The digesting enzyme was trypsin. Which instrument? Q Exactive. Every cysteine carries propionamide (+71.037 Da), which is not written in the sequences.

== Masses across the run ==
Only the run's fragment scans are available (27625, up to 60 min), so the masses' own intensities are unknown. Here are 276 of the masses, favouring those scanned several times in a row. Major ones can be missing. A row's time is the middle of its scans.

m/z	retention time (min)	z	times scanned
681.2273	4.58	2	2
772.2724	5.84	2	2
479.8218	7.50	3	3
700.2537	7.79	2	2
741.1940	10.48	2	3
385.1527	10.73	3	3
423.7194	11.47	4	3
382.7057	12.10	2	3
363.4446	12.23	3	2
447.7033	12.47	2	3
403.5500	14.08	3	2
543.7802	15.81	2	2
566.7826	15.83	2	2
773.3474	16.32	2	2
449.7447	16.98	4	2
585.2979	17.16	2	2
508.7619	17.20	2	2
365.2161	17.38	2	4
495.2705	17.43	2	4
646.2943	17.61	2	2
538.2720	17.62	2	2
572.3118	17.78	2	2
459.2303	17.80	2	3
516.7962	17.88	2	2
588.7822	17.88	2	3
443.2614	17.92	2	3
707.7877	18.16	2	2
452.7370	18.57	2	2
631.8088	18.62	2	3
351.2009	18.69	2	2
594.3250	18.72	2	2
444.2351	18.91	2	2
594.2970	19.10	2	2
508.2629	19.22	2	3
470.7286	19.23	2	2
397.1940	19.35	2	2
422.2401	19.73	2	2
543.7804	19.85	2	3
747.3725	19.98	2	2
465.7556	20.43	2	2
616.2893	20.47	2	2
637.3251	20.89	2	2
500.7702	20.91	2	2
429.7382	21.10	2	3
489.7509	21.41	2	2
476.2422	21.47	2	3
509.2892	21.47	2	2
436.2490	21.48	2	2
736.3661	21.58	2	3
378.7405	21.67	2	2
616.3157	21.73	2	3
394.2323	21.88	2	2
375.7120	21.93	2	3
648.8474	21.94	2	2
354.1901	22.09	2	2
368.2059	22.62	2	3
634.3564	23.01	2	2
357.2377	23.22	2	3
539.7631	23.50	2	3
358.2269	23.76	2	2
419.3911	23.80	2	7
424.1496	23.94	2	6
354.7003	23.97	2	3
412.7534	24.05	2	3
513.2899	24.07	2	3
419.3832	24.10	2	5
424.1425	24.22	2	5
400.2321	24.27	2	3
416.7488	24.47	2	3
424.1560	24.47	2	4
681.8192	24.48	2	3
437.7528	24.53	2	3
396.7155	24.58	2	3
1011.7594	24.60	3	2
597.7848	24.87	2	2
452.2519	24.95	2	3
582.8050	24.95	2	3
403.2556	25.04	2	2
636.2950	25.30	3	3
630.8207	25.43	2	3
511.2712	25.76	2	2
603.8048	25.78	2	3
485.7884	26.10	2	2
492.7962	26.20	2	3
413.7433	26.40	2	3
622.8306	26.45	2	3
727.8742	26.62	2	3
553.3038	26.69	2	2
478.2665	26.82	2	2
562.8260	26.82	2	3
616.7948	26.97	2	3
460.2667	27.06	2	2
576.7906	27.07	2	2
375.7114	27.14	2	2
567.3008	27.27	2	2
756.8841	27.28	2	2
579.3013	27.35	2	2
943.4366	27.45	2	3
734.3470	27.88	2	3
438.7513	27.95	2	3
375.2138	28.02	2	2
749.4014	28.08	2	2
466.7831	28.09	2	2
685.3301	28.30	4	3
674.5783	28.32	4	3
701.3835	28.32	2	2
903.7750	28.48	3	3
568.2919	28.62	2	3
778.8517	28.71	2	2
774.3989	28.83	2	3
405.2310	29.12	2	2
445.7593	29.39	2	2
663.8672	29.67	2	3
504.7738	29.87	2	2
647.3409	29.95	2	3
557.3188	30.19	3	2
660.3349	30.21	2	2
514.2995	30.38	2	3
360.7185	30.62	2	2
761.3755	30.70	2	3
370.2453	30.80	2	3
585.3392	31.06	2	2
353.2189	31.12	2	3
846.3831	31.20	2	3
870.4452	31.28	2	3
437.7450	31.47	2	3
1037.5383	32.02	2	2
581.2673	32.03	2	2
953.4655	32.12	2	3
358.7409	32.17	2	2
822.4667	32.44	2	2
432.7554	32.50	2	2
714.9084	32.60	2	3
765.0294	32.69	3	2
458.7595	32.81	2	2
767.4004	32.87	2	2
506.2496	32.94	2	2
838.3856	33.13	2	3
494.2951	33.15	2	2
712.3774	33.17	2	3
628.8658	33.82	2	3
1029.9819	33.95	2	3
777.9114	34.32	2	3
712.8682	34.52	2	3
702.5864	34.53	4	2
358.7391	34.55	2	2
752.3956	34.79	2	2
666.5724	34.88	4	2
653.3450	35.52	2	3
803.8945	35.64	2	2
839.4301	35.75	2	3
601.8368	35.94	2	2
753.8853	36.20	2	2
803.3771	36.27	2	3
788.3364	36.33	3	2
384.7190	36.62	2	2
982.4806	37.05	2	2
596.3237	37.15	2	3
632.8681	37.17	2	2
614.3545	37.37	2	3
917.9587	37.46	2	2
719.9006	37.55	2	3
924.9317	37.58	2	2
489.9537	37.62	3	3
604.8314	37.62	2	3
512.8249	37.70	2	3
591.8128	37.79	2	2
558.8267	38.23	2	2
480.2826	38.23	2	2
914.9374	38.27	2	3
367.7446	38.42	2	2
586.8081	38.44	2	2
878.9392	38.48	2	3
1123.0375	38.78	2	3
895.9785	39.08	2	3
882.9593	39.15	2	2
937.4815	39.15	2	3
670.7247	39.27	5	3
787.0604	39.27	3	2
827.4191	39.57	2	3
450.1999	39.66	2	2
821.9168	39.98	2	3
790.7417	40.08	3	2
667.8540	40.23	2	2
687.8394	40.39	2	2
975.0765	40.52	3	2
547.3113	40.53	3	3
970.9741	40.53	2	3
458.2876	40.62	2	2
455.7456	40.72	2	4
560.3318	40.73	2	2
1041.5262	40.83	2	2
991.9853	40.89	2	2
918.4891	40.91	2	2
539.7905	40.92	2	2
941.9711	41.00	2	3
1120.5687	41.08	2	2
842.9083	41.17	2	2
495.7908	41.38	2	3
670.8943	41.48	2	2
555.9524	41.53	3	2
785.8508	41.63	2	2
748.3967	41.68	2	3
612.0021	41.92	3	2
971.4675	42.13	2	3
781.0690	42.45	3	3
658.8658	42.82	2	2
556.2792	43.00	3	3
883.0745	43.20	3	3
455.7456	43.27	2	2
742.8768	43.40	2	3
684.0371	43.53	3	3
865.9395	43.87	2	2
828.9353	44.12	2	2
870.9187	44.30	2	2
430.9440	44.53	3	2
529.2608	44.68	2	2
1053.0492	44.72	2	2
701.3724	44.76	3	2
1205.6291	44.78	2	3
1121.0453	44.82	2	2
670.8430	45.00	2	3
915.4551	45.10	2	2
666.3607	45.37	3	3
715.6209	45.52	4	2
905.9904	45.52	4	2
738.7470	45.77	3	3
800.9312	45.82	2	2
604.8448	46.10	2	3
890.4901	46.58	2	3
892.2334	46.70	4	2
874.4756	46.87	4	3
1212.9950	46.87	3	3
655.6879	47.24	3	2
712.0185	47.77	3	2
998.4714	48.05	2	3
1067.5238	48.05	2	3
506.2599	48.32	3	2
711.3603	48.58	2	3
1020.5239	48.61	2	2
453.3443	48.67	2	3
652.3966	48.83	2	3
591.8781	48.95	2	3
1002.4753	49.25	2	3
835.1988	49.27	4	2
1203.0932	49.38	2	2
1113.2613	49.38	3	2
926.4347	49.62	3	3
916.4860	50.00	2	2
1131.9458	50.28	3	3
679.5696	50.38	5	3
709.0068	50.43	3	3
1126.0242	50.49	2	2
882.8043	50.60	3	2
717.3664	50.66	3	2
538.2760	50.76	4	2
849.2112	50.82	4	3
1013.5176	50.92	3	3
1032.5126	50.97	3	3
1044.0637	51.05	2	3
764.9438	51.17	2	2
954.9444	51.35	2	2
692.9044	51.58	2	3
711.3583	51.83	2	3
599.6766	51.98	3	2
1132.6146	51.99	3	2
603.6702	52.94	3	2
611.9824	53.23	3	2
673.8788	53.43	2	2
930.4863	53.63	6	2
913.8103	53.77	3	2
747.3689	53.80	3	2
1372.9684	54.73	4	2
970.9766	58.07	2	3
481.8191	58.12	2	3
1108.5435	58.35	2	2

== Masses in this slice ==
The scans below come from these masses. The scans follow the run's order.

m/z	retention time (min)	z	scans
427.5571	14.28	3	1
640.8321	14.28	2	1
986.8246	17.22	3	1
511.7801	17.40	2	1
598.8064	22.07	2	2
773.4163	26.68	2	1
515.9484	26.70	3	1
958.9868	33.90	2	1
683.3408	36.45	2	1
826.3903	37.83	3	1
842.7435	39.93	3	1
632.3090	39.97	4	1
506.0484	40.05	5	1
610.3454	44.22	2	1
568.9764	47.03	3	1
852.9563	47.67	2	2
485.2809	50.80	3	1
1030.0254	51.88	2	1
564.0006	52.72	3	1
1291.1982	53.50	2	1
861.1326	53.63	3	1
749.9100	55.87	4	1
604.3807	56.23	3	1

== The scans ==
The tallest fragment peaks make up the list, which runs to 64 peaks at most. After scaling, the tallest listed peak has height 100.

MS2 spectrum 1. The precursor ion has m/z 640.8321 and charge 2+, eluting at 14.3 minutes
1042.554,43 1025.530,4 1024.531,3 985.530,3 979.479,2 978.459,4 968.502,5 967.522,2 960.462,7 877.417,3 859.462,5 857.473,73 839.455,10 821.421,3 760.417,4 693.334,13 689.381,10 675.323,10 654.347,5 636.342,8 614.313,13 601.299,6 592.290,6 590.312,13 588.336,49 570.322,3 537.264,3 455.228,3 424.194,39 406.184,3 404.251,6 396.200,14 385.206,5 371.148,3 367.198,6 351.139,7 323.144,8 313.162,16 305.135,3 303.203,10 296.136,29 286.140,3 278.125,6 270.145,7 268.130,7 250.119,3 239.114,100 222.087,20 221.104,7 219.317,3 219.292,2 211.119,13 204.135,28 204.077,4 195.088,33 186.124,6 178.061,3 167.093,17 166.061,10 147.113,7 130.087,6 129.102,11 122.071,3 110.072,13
Match: THGQPATPSTVGK
Confidence: 99%
Not ruled out: nothing close
Assigned peaks: b(2) = 239.114, y(9) = 857.473, y(6) = 588.336, y(11) = 1042.554, b(4) = 424.194, internal HG = 195.088, b(3) = 296.136, y(2) = 204.135, internal HG-CO = 167.093, a(4) = 396.200, a(2) = 211.119, immonium H = 110.072, b(7) = 693.334, y(12)²⁺ = 590.312, y(1)-H2O = 129.102, y(3) = 303.203, b(7)-H2O = 675.323, y(7) = 689.381, y(9)-H2O = 839.455, internal HGQ = 323.144, internal PAT = 270.145, y(1) = 147.113, internal TPS-H2O = 268.130, b(2)-H2O = 221.104, b(10)-H2O = 960.462, b(3)-H2O = 278.125, y(1)-NH3 = 130.087, y(2)-H2O = 186.124, b(6) = 592.290, internal PATP = 367.198, y(4) = 404.251, internal PSTV = 385.206, y(10)-NH3 = 968.502, y(8) = 760.417, b(10) = 978.459, y(11)-NH3 = 1025.530, b(4)-H2O = 406.184, y(6)-H2O = 570.322, y(10) = 985.530, b(9) = 877.417, internal TPS = 286.140, y(10)-H2O = 967.522

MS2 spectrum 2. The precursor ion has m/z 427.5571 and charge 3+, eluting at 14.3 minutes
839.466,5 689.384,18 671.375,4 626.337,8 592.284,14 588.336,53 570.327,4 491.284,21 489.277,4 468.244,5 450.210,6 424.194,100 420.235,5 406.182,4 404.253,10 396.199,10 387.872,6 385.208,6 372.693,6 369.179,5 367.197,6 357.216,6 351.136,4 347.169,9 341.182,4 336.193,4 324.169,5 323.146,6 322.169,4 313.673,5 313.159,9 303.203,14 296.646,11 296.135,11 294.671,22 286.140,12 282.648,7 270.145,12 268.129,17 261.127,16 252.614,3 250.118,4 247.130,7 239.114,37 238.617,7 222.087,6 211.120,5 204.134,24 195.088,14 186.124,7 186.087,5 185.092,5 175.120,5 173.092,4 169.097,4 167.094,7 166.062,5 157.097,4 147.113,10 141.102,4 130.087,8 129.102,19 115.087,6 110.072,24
The same neutral mass as scan 1, at another charge and at about the same time. The peaks in common include scan 1's b(4), b(6), y(1), y(2), y(3), y(4), y(6) and y(7).
Match: THGQPATPSTVGK
Confidence: 99%
Not ruled out: nothing close
Assigned peaks: b(4) = 424.194, y(6) = 588.336, b(2) = 239.114, y(2) = 204.134, immonium H = 110.072, y(6)²⁺ = 294.671, y(5) = 491.284, y(1)-H2O = 129.102, y(7) = 689.384, internal TPS-H2O = 268.129, b(5)²⁺ = 261.127, internal HG = 195.088, b(6) = 592.284, y(3) = 303.203, internal PAT = 270.145, internal TPS = 286.140, b(6)²⁺ = 296.646, b(3) = 296.135, y(1) = 147.113, y(4) = 404.253, a(4) = 396.199, b(7)²⁺ = 347.169, y(1)-NH3 = 130.087, internal HG-CO = 167.094, y(2)-H2O = 186.124, internal PSTV = 385.208, internal PATP = 367.197, internal HGQ = 323.146, internal GQ = 186.087, y(9)-H2O = 839.466, internal PS = 185.092, y(9)-H2O²⁺ = 420.235, a(2) = 211.120, internal AT = 173.092, y(7)-H2O²⁺ = 336.193, internal VG = 157.097, y(6)-H2O = 570.327, b(4)-H2O = 406.182, y(7)-H2O = 671.375, internal PA = 169.097, internal PA-CO = 141.102, b(5)-NH3²⁺ = 252.614

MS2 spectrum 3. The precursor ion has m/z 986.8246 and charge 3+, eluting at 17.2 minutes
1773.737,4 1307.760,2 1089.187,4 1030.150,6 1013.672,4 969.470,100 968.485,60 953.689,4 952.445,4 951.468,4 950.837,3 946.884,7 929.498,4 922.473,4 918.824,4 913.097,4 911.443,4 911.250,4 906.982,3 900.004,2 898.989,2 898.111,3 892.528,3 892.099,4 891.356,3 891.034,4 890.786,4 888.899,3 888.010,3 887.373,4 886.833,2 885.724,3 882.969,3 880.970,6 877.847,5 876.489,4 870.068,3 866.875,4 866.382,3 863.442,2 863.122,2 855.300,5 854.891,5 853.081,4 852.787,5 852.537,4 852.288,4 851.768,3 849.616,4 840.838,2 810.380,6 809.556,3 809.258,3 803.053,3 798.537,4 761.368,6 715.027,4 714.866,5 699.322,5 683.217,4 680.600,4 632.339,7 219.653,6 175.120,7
Match: no reliable match

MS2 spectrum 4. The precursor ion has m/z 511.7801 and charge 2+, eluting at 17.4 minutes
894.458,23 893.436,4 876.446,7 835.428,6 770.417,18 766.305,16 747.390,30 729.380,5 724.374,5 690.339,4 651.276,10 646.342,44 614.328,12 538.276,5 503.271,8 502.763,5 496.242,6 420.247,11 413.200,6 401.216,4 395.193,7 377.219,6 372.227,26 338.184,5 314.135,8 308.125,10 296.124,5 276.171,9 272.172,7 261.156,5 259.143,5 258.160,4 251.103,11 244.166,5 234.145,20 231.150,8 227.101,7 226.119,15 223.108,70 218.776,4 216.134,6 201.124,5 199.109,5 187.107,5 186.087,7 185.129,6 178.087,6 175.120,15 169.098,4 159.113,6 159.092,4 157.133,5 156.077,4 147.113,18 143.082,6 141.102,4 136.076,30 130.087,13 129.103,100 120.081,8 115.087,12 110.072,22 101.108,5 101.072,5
Match: KFTPESVSK
Confidence: 99%
Not ruled out: nothing close
Assigned peaks: y(1)-H2O = 129.103, y(6) = 646.342, y(7) = 747.390, y(8) = 894.458, y(2) = 234.145, y(1) = 147.113, y(1)-NH3 = 130.087, y(4) = 420.247, b(2) = 276.171, immonium F = 120.081, precursor-NH3²⁺ = 503.271, internal PES = 314.135, b(8) = 876.446, y(2)-H2O = 216.134, internal PESV = 413.200, b(3) = 377.219, internal PES-H2O = 296.124, b(2)-NH3 = 259.143, a(1) = 101.108, y(7)-H2O = 729.380, b(2)-H2O = 258.160

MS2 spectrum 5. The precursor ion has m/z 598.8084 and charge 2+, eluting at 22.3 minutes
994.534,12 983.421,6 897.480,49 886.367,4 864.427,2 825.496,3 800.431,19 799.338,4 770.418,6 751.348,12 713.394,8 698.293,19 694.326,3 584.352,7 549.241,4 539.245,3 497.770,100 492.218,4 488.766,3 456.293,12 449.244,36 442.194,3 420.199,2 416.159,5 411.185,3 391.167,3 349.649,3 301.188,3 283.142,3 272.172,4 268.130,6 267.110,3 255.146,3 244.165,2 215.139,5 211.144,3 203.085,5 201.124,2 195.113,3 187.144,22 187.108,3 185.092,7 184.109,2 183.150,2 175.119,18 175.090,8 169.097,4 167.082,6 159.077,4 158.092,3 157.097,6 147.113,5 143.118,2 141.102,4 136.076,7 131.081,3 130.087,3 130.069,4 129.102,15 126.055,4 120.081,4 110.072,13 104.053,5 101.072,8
Match: MAPPSEQPALR
Confidence: 99%
Not ruled out: nothing close
Assigned peaks: y(9)²⁺ = 497.770, y(8) = 897.480, y(8)²⁺ = 449.244, y(7) = 800.431, y(1) = 175.119, y(9) = 994.534, y(4) = 456.293, a(2) = 175.090, y(6) = 713.394, immonium Q = 101.072, y(5) = 584.352, internal PS = 185.092, internal PS-CO = 157.097, internal PS-H2O = 167.082, immonium M = 104.053, b(2) = 203.085, internal AP-CO = 141.102, internal AP = 169.097, internal PSEQ = 442.194, internal PPSE = 411.185, internal PP = 195.113, y(1)-NH3 = 158.092, internal PPSEQ = 539.245, y(9)-H2O²⁺ = 488.766

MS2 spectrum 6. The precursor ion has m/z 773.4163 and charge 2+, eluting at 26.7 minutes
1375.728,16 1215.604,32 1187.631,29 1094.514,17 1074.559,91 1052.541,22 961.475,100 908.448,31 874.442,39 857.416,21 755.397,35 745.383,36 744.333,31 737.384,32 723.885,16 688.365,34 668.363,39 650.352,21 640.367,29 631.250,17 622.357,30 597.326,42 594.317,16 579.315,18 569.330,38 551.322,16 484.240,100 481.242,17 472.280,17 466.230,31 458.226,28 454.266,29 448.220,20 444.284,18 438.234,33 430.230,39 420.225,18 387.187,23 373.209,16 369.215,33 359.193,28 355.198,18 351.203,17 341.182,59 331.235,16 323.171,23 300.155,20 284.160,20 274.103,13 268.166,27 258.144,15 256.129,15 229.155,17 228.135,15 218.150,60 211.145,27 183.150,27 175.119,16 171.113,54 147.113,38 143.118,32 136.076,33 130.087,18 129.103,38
Match: VASTIISHDAGYIAK
Confidence: 99%
Not ruled out: nothing close
Assigned peaks: y(9) = 961.475, y(10) = 1074.559, y(2) = 218.150, b(4)-H2O = 341.182, b(2) = 171.113, y(8) = 874.442, y(1) = 147.113, y(1)-H2O = 129.103, y(13)²⁺ = 688.365, immonium Y = 136.076, y(7) = 737.384, b(12) = 1215.604, a(2) = 143.118, y(6) = 622.357, b(5)-H2O = 454.266, b(4) = 359.193, b(11) = 1052.541, y(8)-NH3 = 857.416, y(1)-NH3 = 130.087, a(5) = 444.284, b(5) = 472.280, y(9)²⁺ = 481.242, y(5) = 551.322, internal ASTI = 373.209, y(14)²⁺ = 723.885, y(13) = 1375.728, y(3) = 331.235, b(3) = 258.144

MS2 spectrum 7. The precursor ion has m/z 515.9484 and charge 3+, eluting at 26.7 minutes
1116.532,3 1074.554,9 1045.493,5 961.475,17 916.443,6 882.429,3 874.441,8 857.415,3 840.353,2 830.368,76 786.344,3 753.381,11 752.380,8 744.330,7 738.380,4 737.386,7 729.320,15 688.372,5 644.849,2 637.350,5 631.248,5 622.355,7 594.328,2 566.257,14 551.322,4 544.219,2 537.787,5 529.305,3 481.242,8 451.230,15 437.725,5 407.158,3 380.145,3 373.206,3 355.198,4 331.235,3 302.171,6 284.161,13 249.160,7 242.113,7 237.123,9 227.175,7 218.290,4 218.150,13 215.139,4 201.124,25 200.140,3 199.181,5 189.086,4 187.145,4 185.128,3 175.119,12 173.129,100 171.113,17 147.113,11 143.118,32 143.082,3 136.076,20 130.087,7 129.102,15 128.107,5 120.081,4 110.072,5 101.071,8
Same neutral mass as scan 6, at another charge and at about the same time. Shared peaks include scan 6's y(5), y(6), y(7), y(8), y(9), y(9)²⁺, y(10) and y(13)²⁺.
Match: VASTIISHDAGYIAK
Confidence: 99%
Not ruled out: nothing close
Assigned peaks: a(2) = 143.118, y(2)-NH3 = 201.124, immonium Y = 136.076, b(2) = 171.113, y(9) = 961.475, y(1)-H2O = 129.102, y(2) = 218.150, internal STI-H2O = 284.161, y(1) = 147.113, y(10) = 1074.554, y(8) = 874.441, y(9)²⁺ = 481.242, y(1)-NH3 = 130.087, y(7) = 737.386, y(6) = 622.355, internal STI = 302.171, y(8)²⁺ = 437.725, y(10)²⁺ = 537.787, immonium H = 110.072, y(13)²⁺ = 688.372, y(5) = 551.322, y(2)-H2O = 200.140, y(8)-NH3 = 857.415, internal DAGY = 407.158, y(3) = 331.235, internal ASTI = 373.206, y(12)²⁺ = 644.849, y(11)²⁺ = 594.328

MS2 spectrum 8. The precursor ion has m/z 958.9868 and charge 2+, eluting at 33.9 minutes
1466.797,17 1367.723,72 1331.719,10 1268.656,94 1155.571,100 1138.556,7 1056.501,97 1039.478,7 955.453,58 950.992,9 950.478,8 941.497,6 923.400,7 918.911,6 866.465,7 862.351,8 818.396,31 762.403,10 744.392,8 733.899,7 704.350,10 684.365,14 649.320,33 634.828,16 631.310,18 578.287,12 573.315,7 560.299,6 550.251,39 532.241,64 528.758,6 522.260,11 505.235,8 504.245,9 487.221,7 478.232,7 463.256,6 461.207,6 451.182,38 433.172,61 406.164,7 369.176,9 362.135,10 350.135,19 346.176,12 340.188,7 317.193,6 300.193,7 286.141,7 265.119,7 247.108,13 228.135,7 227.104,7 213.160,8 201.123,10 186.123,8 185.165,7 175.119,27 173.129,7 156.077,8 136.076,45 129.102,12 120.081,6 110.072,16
Match: ADYTVVIVTHNMQQAAR
Confidence: 99%
Not ruled out: nothing close
Assigned peaks: y(10) = 1155.571, y(9) = 1056.501, y(11) = 1268.656, y(12) = 1367.723, b(5)-H2O = 532.241, b(4)-H2O = 433.172, y(8) = 955.453, immonium Y = 136.076, b(5) = 550.251, b(4) = 451.182, b(6) = 649.320, y(7) = 818.396, y(1) = 175.119, b(3) = 350.135, b(6)-H2O = 631.310, y(13) = 1466.797, y(11)²⁺ = 634.828, immonium H = 110.072, y(12)²⁺ = 684.365, internal YT-H2O = 247.108, y(10)²⁺ = 578.287, a(5) = 522.260, y(6) = 704.350, b(7) = 762.403, internal TV = 201.123, internal VI = 213.160, b(7)-H2O = 744.392, precursor-NH3²⁺ = 950.478, internal YT = 265.119, y(13)²⁺ = 733.899, y(9)-NH3 = 1039.478, y(5) = 573.315, y(8)²⁺ = 478.232, internal TVV = 300.193, internal VI-CO = 185.165, internal TV-CO = 173.129, internal YTVV = 463.256, y(3) = 317.193, y(9)²⁺ = 528.758

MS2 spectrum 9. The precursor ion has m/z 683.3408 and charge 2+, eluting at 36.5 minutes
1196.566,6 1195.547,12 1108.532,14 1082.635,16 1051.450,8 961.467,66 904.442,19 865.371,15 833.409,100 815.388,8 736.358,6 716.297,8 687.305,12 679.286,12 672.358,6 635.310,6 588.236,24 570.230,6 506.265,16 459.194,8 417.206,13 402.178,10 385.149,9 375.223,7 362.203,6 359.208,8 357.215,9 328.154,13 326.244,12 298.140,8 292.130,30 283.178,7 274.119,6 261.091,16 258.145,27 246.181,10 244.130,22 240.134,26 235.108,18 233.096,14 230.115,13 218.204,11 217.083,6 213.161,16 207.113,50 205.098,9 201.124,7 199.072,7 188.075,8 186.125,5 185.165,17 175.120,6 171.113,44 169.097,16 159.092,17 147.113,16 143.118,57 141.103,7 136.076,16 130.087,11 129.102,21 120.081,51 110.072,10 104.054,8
Match: GLSFGAPTEMEVK
Confidence: 99%
Not ruled out: nothing close
Assigned peaks: y(7) = 833.409, y(9) = 961.467, a(2) = 143.118, immonium F = 120.081, internal SF-CO = 207.113, b(2) = 171.113, internal SFG = 292.130, b(3) = 258.145, b(3)-H2O = 240.134, internal PTEME = 588.236, y(1)-H2O = 129.102, y(8) = 904.442, internal SF = 235.108, y(4) = 506.265, internal AP = 169.097, y(1) = 147.113, internal EM = 261.091, internal EM-CO = 233.096, y(10) = 1108.532, y(7)²⁺ = 417.206, internal PTEMEV = 687.305, y(1)-NH3 = 130.087, y(2) = 246.181, y(3)-H2O = 357.215, internal FG = 205.098, immonium M = 104.054, internal PTEM = 459.194, y(7)-H2O = 815.388, internal LS = 201.124, internal AP-CO = 141.103, y(3) = 375.223, y(6) = 736.358, internal SFG-H2O = 274.119, y(5) = 635.310

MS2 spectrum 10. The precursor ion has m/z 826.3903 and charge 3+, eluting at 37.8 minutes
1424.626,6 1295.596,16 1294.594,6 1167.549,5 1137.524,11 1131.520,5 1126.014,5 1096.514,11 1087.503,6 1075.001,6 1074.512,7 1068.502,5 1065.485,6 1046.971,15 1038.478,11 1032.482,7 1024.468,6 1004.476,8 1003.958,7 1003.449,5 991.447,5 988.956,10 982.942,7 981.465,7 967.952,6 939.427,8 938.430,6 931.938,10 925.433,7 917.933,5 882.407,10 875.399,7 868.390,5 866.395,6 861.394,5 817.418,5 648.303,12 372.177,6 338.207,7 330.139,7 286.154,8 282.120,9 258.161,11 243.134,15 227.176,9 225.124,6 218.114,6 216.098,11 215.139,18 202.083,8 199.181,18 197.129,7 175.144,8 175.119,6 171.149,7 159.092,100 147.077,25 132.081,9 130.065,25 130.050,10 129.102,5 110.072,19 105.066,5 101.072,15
Match: unidentified

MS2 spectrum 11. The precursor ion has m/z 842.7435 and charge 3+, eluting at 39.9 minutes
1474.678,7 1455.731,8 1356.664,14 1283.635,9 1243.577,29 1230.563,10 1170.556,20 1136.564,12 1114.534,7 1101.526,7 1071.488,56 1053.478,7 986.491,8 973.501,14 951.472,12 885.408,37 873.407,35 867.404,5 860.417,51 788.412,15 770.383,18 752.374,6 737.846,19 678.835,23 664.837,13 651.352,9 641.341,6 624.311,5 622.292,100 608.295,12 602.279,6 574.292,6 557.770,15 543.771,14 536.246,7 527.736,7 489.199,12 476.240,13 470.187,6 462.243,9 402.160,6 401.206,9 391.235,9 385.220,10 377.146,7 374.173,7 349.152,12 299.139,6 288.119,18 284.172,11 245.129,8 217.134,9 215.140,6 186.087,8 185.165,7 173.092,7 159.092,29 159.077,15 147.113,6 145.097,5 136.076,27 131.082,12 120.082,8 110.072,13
Match: SAELLHHYYEIVWDEQQTHK
Confidence: 98%
Not ruled out: nothing close
Assigned peaks: b(10)²⁺ = 622.292, y(8) = 1071.488, y(7) = 885.408, b(10) = 1243.577, immonium W = 159.092, immonium Y = 136.076, b(11)²⁺ = 678.835, y(9) = 1170.556, y(6) = 770.383, b(3) = 288.119, b(2) = 159.077, b(7) = 788.412, b(9)²⁺ = 557.770, b(11) = 1356.664, b(8)²⁺ = 476.240, immonium H = 110.072, a(2) = 131.082, b(8) = 951.472, y(2) = 284.172, y(3) = 385.220, y(10) = 1283.635, b(6) = 651.352, b(4) = 401.206, b(12) = 1455.731, y(8)²⁺ = 536.246, y(8)-H2O = 1053.478, y(8)-NH3²⁺ = 527.736, b(9) = 1114.534, y(5) = 641.341, y(1) = 147.113, y(6)-H2O = 752.374, y(7)-H2O = 867.404, y(5)-NH3 = 624.311

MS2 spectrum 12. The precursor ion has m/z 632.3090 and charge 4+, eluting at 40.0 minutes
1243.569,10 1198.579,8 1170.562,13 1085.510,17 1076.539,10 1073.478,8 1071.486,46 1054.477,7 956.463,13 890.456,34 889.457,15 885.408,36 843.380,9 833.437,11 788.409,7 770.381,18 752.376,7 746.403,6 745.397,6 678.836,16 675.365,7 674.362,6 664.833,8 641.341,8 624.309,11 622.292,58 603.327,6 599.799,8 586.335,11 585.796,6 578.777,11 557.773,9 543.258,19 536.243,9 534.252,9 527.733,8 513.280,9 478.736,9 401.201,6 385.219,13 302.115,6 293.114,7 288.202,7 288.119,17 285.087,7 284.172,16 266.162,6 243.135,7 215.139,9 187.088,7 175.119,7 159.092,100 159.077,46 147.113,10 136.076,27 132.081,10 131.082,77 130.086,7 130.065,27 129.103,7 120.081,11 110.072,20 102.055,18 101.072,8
The same neutral mass as scan 11, in a different charge state and at about the same time. The peaks in common include scan 11's y(2), y(3), y(5), y(6), y(7), y(8), y(8)²⁺ and y(9).
Match: SAELLHHYYEIVWDEQQTHK
Confidence: 98%
Not ruled out: nothing close
Assigned peaks: immonium W = 159.092, a(2) = 131.082, b(10)²⁺ = 622.292, b(2) = 159.077, y(8) = 1071.486, y(7) = 885.408, immonium Y = 136.076, immonium H = 110.072, y(6) = 770.381, immonium E = 102.055, b(3) = 288.119, y(2) = 284.172, b(11)²⁺ = 678.836, y(3) = 385.219, y(9) = 1170.562, y(5)-NH3 = 624.309, y(1) = 147.113, b(10) = 1243.569, b(9)²⁺ = 557.773, y(8)²⁺ = 536.243, internal EL-CO = 215.139, y(4) = 513.280, y(5) = 641.341, immonium Q = 101.072, y(8)-NH3²⁺ = 527.733, y(1)-NH3 = 130.086, y(6)-H2O = 752.376, b(7) = 788.409, internal YE = 293.114, y(1)-H2O = 129.103, internal EL = 243.135, y(2)-H2O = 266.162, b(4) = 401.201, internal WD = 302.115

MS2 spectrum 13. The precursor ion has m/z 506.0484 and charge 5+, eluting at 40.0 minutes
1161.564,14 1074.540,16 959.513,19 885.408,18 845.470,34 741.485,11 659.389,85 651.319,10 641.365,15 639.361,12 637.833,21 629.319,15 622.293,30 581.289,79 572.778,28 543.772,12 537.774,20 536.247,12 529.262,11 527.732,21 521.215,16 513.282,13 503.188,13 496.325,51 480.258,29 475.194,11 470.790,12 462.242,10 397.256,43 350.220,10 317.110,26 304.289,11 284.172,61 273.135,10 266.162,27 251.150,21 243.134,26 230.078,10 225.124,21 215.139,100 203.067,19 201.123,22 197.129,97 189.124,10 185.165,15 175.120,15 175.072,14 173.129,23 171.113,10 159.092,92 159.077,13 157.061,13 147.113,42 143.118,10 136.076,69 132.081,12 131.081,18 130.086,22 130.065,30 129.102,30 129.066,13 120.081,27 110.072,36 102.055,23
Same neutral mass as scan 12, in a different charge state and at about the same time. Recurring here: scan 12's b(2), b(10)²⁺, y(1), y(2), y(4), y(7) and y(8)²⁺.
Match: SAELLHHYYEIVWDEQQTHK
Confidence: 90%
Not ruled out: nothing close
Assigned peaks: immonium W = 159.092, immonium Y = 136.076, y(2) = 284.172, y(1) = 147.113, immonium H = 110.072, b(10)²⁺ = 622.293, y(1)-H2O = 129.102, y(2)-H2O = 266.162, immonium E = 102.055, y(1)-NH3 = 130.086, y(8)-NH3²⁺ = 527.732, y(7) = 885.408, a(2) = 131.081, y(4) = 513.282, b(2) = 159.077, y(8)²⁺ = 536.247
Likely co-fragmented peptide: ELLSDNWYVLHK (3+), giving b(2) = 243.134, y(3) = 397.256, y(4) = 496.325, y(5) = 659.389, y(6) = 845.470, y(7) = 959.513, y(8) = 1074.540, y(9) = 1161.564

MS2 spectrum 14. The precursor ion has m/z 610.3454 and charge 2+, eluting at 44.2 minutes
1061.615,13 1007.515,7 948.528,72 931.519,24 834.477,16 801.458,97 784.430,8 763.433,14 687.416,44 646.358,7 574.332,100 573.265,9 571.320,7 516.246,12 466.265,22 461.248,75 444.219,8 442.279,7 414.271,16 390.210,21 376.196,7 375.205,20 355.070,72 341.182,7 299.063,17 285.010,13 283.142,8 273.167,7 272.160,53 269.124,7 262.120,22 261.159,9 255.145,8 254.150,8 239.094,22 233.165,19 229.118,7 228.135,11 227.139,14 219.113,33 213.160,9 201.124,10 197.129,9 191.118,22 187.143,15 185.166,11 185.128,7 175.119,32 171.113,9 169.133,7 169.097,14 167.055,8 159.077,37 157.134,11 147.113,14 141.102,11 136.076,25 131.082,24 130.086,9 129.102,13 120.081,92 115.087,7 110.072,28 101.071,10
Match: SALFNLIASQR
Confidence: 99%
Not ruled out: nothing close
Assigned peaks: y(5) = 574.332, y(7) = 801.458, immonium F = 120.081, y(4) = 461.248, y(8) = 948.528, b(3) = 272.160, y(6) = 687.416, b(2) = 159.077, y(1) = 175.119, a(2) = 131.082, internal FN = 262.120, y(3) = 390.210, internal LFN = 375.205, internal LF-CO = 233.165, y(9) = 1061.615, b(5)-NH3 = 516.246, internal AL-CO = 157.134, internal NL = 228.135, immonium Q = 101.071, internal LF = 261.159, y(7)-NH3 = 784.430, b(3)-H2O = 254.150, y(4)-NH3 = 444.219, internal AL = 185.128, b(6) = 646.358

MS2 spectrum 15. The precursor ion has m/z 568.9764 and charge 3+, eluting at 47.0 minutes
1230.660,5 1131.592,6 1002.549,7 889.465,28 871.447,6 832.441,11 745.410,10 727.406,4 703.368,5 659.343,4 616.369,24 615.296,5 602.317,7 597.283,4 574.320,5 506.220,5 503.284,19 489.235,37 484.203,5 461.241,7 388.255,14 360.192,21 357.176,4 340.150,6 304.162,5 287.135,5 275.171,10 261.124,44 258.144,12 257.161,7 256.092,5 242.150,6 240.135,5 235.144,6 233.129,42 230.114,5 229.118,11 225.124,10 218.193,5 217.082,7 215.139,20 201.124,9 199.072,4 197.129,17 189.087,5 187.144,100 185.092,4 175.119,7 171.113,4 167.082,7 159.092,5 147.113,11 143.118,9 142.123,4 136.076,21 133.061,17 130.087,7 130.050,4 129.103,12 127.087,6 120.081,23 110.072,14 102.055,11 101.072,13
Match: TLPYVEIGSELDLQK
Confidence: 99%
Not ruled out: nothing close
Assigned peaks: a(2) = 187.144, internal PY = 261.124, internal PY-CO = 233.129, internal PYVE = 489.235, y(8) = 889.465, y(5) = 616.369, internal PYV = 360.192, immonium Y = 136.076, b(2) = 215.139, y(4) = 503.284, b(2)-H2O = 197.129, y(3) = 388.255, immonium Q = 101.072, y(2)-NH3 = 258.144, y(1)-H2O = 129.103, y(1) = 147.113, immonium E = 102.055, y(7) = 832.441, internal VE = 229.118, y(6) = 745.410, y(2) = 275.171, internal IG-CO = 143.118, internal VE-CO = 201.124, y(2)-H2O = 257.161, y(1)-NH3 = 130.087, y(9) = 1002.549, internal SE = 217.082, internal PYVEI = 602.317, internal LQ = 242.150, y(8)-H2O = 871.447, y(10) = 1131.592, y(11) = 1230.660, b(5) = 574.320, internal SE-CO = 189.087, b(6) = 703.368, internal DLQ = 357.176, internal IG = 171.113, internal SE-H2O = 199.072, internal PYVEIG = 659.343, y(6)-H2O = 727.406

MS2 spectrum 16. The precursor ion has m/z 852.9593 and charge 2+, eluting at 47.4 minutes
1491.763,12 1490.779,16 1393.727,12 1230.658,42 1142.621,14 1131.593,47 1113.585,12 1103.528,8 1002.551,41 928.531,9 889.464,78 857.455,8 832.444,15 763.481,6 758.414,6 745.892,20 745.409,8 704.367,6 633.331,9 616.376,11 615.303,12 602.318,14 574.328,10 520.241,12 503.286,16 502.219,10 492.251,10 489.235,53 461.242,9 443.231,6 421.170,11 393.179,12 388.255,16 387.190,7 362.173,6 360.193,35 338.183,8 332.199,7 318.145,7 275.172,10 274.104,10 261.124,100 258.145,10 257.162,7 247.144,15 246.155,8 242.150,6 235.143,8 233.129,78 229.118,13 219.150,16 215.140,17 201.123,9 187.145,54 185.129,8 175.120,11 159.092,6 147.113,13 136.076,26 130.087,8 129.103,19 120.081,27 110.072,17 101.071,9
Same neutral mass as scan 15, at another charge and at about the same time. The peaks in common include that scan's y(3), y(4), y(6), y(7), y(8), y(9), y(10) and y(11).
Match: TLPYVEIGSELDLQK
Confidence: 99%
Not ruled out: nothing close
Assigned peaks: internal PY = 261.124, internal PY-CO = 233.129, y(8) = 889.464, a(2) = 187.145, internal PYVE = 489.235, y(10) = 1131.593, y(11) = 1230.658, y(9) = 1002.551, internal PYV = 360.193, immonium Y = 136.076, y(13)²⁺ = 745.892, y(1)-H2O = 129.103, b(2) = 215.140, y(4) = 503.286, y(3) = 388.255, y(13) = 1490.779, y(7) = 832.444, internal PYVEI = 602.318, y(1) = 147.113, internal VE = 229.118, y(12) = 1393.727, y(10)-H2O = 1113.585, y(2)-NH3 = 258.145, b(5) = 574.328, y(2) = 275.172, internal GSE = 274.104, internal VE-CO = 201.123, immonium Q = 101.071, y(6) = 745.409, y(1)-NH3 = 130.087, internal EIGS = 387.190, y(2)-H2O = 257.162, internal LQ = 242.150

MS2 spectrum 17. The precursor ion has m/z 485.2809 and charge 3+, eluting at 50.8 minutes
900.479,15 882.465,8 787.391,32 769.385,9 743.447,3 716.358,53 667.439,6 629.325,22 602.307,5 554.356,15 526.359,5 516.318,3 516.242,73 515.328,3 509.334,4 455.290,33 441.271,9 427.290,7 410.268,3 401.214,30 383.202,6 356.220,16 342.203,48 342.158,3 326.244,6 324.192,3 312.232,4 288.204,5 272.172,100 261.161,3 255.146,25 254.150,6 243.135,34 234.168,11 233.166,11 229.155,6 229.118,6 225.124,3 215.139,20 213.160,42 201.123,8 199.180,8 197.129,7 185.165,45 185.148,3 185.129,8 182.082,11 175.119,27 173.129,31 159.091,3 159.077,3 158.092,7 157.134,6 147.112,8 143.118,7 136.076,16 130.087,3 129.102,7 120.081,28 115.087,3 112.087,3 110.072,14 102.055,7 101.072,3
Match: VLELVLASLDEPR
Confidence: 99%
Not ruled out: nothing close
Assigned peaks: y(2) = 272.172, y(4) = 516.242, y(6) = 716.358, b(3) = 342.203, a(2) = 185.165, b(2) = 213.160, internal LE = 243.135, b(4) = 455.290, y(7) = 787.391, internal SL-CO = 173.129, y(3) = 401.214, y(1) = 175.119, y(2)-NH3 = 255.146, y(5) = 629.325, internal LE-CO = 215.139, internal LEL = 356.220, b(5) = 554.356, y(8) = 900.479, y(7)-H2O = 769.385, internal SL = 201.123, internal LA = 185.129, y(8)-H2O = 882.465, a(4) = 427.290, y(1)-NH3 = 158.092, immonium E = 102.055, internal LVL = 326.244, b(6) = 667.439, internal LD = 229.118, internal LA-CO = 157.134, y(3)-H2O = 383.202, a(5) = 526.359, internal AS = 159.077, internal LE-H2O = 225.124, b(3)-H2O = 324.192, immonium R-NH3 = 112.087

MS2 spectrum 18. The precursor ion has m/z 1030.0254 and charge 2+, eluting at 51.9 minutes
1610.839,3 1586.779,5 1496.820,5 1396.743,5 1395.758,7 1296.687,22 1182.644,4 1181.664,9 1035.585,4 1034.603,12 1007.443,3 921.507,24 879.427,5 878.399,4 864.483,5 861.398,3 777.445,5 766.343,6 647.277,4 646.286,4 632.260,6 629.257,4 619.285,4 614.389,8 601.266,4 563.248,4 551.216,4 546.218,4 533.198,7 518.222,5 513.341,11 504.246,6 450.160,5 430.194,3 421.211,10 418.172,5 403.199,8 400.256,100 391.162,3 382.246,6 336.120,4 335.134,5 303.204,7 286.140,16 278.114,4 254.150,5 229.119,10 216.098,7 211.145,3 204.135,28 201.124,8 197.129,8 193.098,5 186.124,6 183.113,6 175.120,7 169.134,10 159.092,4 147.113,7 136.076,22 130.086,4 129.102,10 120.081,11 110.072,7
Match: IDGYNTVDFLGSYTLPVGK
Confidence: 99%
Not ruled out: nothing close
Assigned peaks: y(4) = 400.256, y(2) = 204.135, y(9) = 921.507, immonium Y = 136.076, y(12) = 1296.687, b(3) = 286.140, immonium F = 120.081, y(5) = 513.341, internal LGSY = 421.211, b(2) = 229.119, internal PV-CO = 169.134, y(1)-H2O = 129.102, y(11) = 1181.664, internal PV = 197.129, y(6) = 614.389, a(2) = 201.124, y(13) = 1395.758, y(3) = 303.204, internal NT = 216.098, y(1) = 147.113, y(2)-H2O = 186.124, y(4)-H2O = 382.246, y(14) = 1496.820, internal DGYN = 450.160, y(8) = 864.483, internal GYN = 335.134, internal PVG = 254.150, y(7) = 777.445, b(6)-H2O = 646.286, b(5)-NH3 = 546.218, internal YN = 278.114, y(1)-NH3 = 130.086, b(5) = 563.248, internal DGY = 336.120, b(8) = 878.399, internal NTVD = 430.194, y(15) = 1610.839, b(9)-H2O = 1007.443, internal LP = 211.145

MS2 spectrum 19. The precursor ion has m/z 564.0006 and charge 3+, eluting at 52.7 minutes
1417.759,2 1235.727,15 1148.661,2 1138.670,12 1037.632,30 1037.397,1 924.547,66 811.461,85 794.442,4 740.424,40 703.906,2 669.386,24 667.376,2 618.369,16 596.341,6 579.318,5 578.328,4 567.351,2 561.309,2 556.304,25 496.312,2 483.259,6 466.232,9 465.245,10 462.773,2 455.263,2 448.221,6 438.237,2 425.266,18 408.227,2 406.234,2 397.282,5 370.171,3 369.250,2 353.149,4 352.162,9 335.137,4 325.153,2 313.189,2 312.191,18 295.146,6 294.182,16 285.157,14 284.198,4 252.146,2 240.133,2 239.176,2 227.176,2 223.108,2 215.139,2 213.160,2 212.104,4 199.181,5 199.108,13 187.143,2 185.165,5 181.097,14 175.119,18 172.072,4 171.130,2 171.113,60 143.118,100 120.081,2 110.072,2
Match: AVIGNPTLIAAIMLHR
Confidence: 99%
Not ruled out: nothing close
Assigned peaks: a(2) = 143.118, y(7) = 811.461, y(8) = 924.547, b(2) = 171.113, y(6) = 740.424, y(9) = 1037.632, y(4) = 556.304, y(5) = 669.386, internal PTL = 312.191, y(3) = 425.266, y(1) = 175.119, internal PTL-H2O = 294.182, y(11)²⁺ = 618.369, y(11) = 1235.727, internal PT-H2O = 181.097, internal IGN = 285.157, internal PT = 199.108, y(10) = 1138.670, internal VI-CO = 185.165, internal LI-CO = 199.181, y(7)-NH3 = 794.442, b(3) = 284.198, internal GN = 172.072, internal NP = 212.104, internal GNPT = 370.171, internal PTLIA = 496.312, internal LI = 227.176, b(5) = 455.263, b(5)-NH3 = 438.237, internal PTLIAA = 567.351, internal VI = 213.160, y(8)²⁺ = 462.773, immonium H = 110.072, internal TL = 215.139, y(13)²⁺ = 703.906, internal LIAA = 369.250, y(7)²⁺ = 406.234, internal TL-CO = 187.143

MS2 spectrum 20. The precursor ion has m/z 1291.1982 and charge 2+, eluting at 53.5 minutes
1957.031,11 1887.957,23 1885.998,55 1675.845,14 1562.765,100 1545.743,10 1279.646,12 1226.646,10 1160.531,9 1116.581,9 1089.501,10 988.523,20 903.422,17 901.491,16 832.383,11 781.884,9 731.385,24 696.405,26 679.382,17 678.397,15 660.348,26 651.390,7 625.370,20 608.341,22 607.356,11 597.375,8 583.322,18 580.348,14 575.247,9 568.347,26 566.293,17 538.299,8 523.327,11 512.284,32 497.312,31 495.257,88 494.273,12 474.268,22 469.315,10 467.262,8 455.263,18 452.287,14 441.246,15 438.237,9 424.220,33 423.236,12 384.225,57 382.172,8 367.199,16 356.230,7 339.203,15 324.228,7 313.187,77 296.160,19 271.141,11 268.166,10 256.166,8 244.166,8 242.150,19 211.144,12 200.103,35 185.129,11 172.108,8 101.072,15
Match: QALQALAPLLPGEYQSGLAWAQQK
Confidence: 99%
Not ruled out: nothing close
Assigned peaks: y(14) = 1562.765, b(5)-NH3 = 495.257, b(3) = 313.187, internal ALQA = 384.225, y(17) = 1885.998, b(2) = 200.103, b(4)-NH3 = 424.220, b(5) = 512.284, b(7) = 696.405, y(5) = 660.348, y(6) = 731.385, y(4) = 474.268, b(6)-NH3 = 608.341, y(9) = 988.523, b(6) = 625.370, b(3)-NH3 = 296.160, internal LQ = 242.150, b(7)-NH3 = 679.382, y(8) = 901.491, b(4) = 441.246, a(1) = 101.072, b(7)-H2O = 678.397, y(15) = 1675.845, b(4)-H2O = 423.236, b(5)-H2O = 494.273, y(11) = 1279.646, internal PL = 211.144, internal AL = 185.129, b(6)-H2O = 607.356, y(18) = 1957.031, internal LPG = 268.166, y(14)-NH3 = 1545.743, y(10) = 1116.581, y(14)²⁺ = 781.884, internal PGEYQ = 575.247, internal ALA = 256.166, a(6) = 597.375, a(2) = 172.108, internal PLL = 324.228

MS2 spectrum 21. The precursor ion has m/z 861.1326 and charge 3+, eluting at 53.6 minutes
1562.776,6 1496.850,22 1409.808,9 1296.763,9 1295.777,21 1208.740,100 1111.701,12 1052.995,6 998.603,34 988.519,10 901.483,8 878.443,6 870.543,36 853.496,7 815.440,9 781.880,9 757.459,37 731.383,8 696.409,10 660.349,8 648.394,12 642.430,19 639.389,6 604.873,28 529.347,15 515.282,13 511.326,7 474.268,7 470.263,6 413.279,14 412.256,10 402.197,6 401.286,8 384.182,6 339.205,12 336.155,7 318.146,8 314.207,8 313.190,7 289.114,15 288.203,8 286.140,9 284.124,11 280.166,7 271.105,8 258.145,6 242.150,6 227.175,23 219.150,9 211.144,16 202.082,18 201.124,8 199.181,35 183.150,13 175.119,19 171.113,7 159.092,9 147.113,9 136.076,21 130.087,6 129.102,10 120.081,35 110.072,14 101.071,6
The same neutral mass as scan 20, in a different charge state and at about the same time. The peaks in common include scan 20's b(7), y(4), y(5), y(6), y(8), y(9), y(14) and y(14)²⁺.
Match: QALQALAPLLPGEYQSGLAWAQQK
Confidence: 90%
Not ruled out: nothing close
Assigned peaks: immonium Y = 136.076, b(7) = 696.409, y(9) = 988.519, y(1)-H2O = 129.102, y(14)²⁺ = 781.880, y(1) = 147.113, immonium W = 159.092, y(6) = 731.383, y(5) = 660.349, y(8) = 901.483, y(4) = 474.268, b(3) = 313.190, y(14) = 1562.776, a(1) = 101.071, y(2)-NH3 = 258.145, y(1)-NH3 = 130.087
Likely co-fragmented peptide: LLSNSPLQIDIQLLR (2+), giving y(1) = 175.119, b(2) = 227.175, y(2) = 288.203, b(3) = 314.207, y(3) = 401.286, b(5) = 515.282, y(4) = 529.347, y(5) = 642.430, y(6) = 757.459, y(7) = 870.543, y(8) = 998.603, y(10) = 1208.740, y(11) = 1295.777, y(12) = 1409.808, y(13) = 1496.850

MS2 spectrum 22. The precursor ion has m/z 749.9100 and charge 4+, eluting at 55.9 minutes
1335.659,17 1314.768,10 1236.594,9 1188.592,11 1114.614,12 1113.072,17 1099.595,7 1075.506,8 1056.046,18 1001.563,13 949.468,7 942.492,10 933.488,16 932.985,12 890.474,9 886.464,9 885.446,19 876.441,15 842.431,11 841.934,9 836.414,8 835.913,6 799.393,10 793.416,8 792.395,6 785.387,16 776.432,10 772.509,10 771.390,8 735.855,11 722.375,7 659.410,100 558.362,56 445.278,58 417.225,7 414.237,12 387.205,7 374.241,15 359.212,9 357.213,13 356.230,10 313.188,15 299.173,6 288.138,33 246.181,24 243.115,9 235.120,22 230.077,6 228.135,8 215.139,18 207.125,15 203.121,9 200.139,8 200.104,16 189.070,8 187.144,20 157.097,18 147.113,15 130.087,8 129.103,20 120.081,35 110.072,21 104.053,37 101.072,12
Match: VGMVFQHFELFPHLSIIDNLTLAQVK
Confidence: 99%
Not ruled out: nothing close
Assigned peaks: y(6) = 659.410, y(4) = 445.278, y(5) = 558.362, immonium M = 104.053, immonium F = 120.081, b(3) = 288.138, y(2) = 246.181, internal PH = 235.120, immonium H = 110.072, internal LT-CO = 187.144, a(2) = 129.103, b(15)²⁺ = 885.446, b(18)²⁺ = 1056.046, b(2) = 157.097, internal LT = 215.139, b(19)²⁺ = 1113.072, b(11) = 1335.659, internal AQ = 200.104, b(13)²⁺ = 785.387, b(16)-H2O²⁺ M+1 = 933.488, y(1) = 147.113, internal LAQ = 313.188, internal PH-CO = 207.125, b(15)-H2O²⁺ = 876.441, y(3) = 374.241, y(9) = 1001.563, y(3)-NH3 = 357.213, internal TLAQ = 414.237, b(16)-H2O²⁺ = 932.985, immonium Q = 101.072, b(10) = 1188.592, b(14)²⁺ M+1 = 842.431, y(12) = 1314.768, y(3)-H2O = 356.230, b(7) = 799.393, b(14)²⁺ = 841.934, a(4) = 359.212, b(9) = 1075.506, internal NL-CO = 200.139, internal GM = 189.070, y(1)-NH3 = 130.087, internal NL = 228.135, b(4) = 387.205, internal DN = 230.077, internal AQV = 299.173

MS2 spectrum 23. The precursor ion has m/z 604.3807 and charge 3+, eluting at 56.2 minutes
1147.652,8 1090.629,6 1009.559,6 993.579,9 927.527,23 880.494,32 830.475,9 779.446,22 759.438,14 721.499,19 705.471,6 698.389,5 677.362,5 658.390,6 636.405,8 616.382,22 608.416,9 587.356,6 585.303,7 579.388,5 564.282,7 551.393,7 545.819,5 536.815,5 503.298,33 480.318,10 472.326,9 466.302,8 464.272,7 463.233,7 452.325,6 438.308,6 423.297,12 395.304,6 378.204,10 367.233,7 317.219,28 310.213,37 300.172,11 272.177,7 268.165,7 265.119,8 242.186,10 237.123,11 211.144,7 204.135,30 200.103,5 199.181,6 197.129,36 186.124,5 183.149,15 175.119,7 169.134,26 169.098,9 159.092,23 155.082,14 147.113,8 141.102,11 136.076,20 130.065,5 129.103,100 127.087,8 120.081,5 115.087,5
Match: IKPVLLGPLTYLWLGK
Confidence: 99%
Not ruled out: nothing close
Assigned peaks: y(1)-H2O = 129.103, internal PVL = 310.213, y(4) = 503.298, y(7) = 880.494, y(2) = 204.135, y(3) = 317.219, immonium W = 159.092, y(5) = 616.382, y(6) = 779.446, immonium Y = 136.076, b(7) = 721.499, internal PVLL = 423.297, b(2) = 242.186, internal PVLLG = 480.318, internal LTY = 378.204, y(8) = 993.579, y(1) = 147.113, y(10) = 1147.652, b(5) = 551.393, b(4)-NH3²⁺ = 211.144, internal TYLW = 564.282, internal YLW = 463.233, internal LGP = 268.165, b(4) = 438.308, y(9) = 1090.629, y(2)-H2O = 186.124, y(9)²⁺ = 545.819, y(9)-H2O²⁺ = 536.815

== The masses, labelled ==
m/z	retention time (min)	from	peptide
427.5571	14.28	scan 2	THGQPATPSTVGK
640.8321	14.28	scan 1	THGQPATPSTVGK
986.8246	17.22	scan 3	no label
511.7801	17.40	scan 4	KFTPESVSK
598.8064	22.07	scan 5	MAPPSEQPALR
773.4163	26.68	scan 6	VASTIISHDAGYIAK
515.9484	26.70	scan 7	VASTIISHDAGYIAK
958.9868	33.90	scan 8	ADYTVVIVTHNMQQAAR
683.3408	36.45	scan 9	GLSFGAPTEMEVK
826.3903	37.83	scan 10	no label
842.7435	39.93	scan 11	SAELLHHYYEIVWDEQQTHK
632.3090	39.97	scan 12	SAELLHHYYEIVWDEQQTHK
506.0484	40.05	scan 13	SAELLHHYYEIVWDEQQTHK
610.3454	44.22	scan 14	SALFNLIASQR
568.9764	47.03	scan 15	TLPYVEIGSELDLQK
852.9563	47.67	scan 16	TLPYVEIGSELDLQK
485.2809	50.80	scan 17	VLELVLASLDEPR
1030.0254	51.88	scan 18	IDGYNTVDFLGSYTLPVGK
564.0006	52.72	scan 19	AVIGNPTLIAAIMLHR
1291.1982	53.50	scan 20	QALQALAPLLPGEYQSGLAWAQQK
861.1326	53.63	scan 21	QALQALAPLLPGEYQSGLAWAQQK
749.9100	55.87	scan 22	VGMVFQHFELFPHLSIIDNLTLAQVK
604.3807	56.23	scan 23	IKPVLLGPLTYLWLGK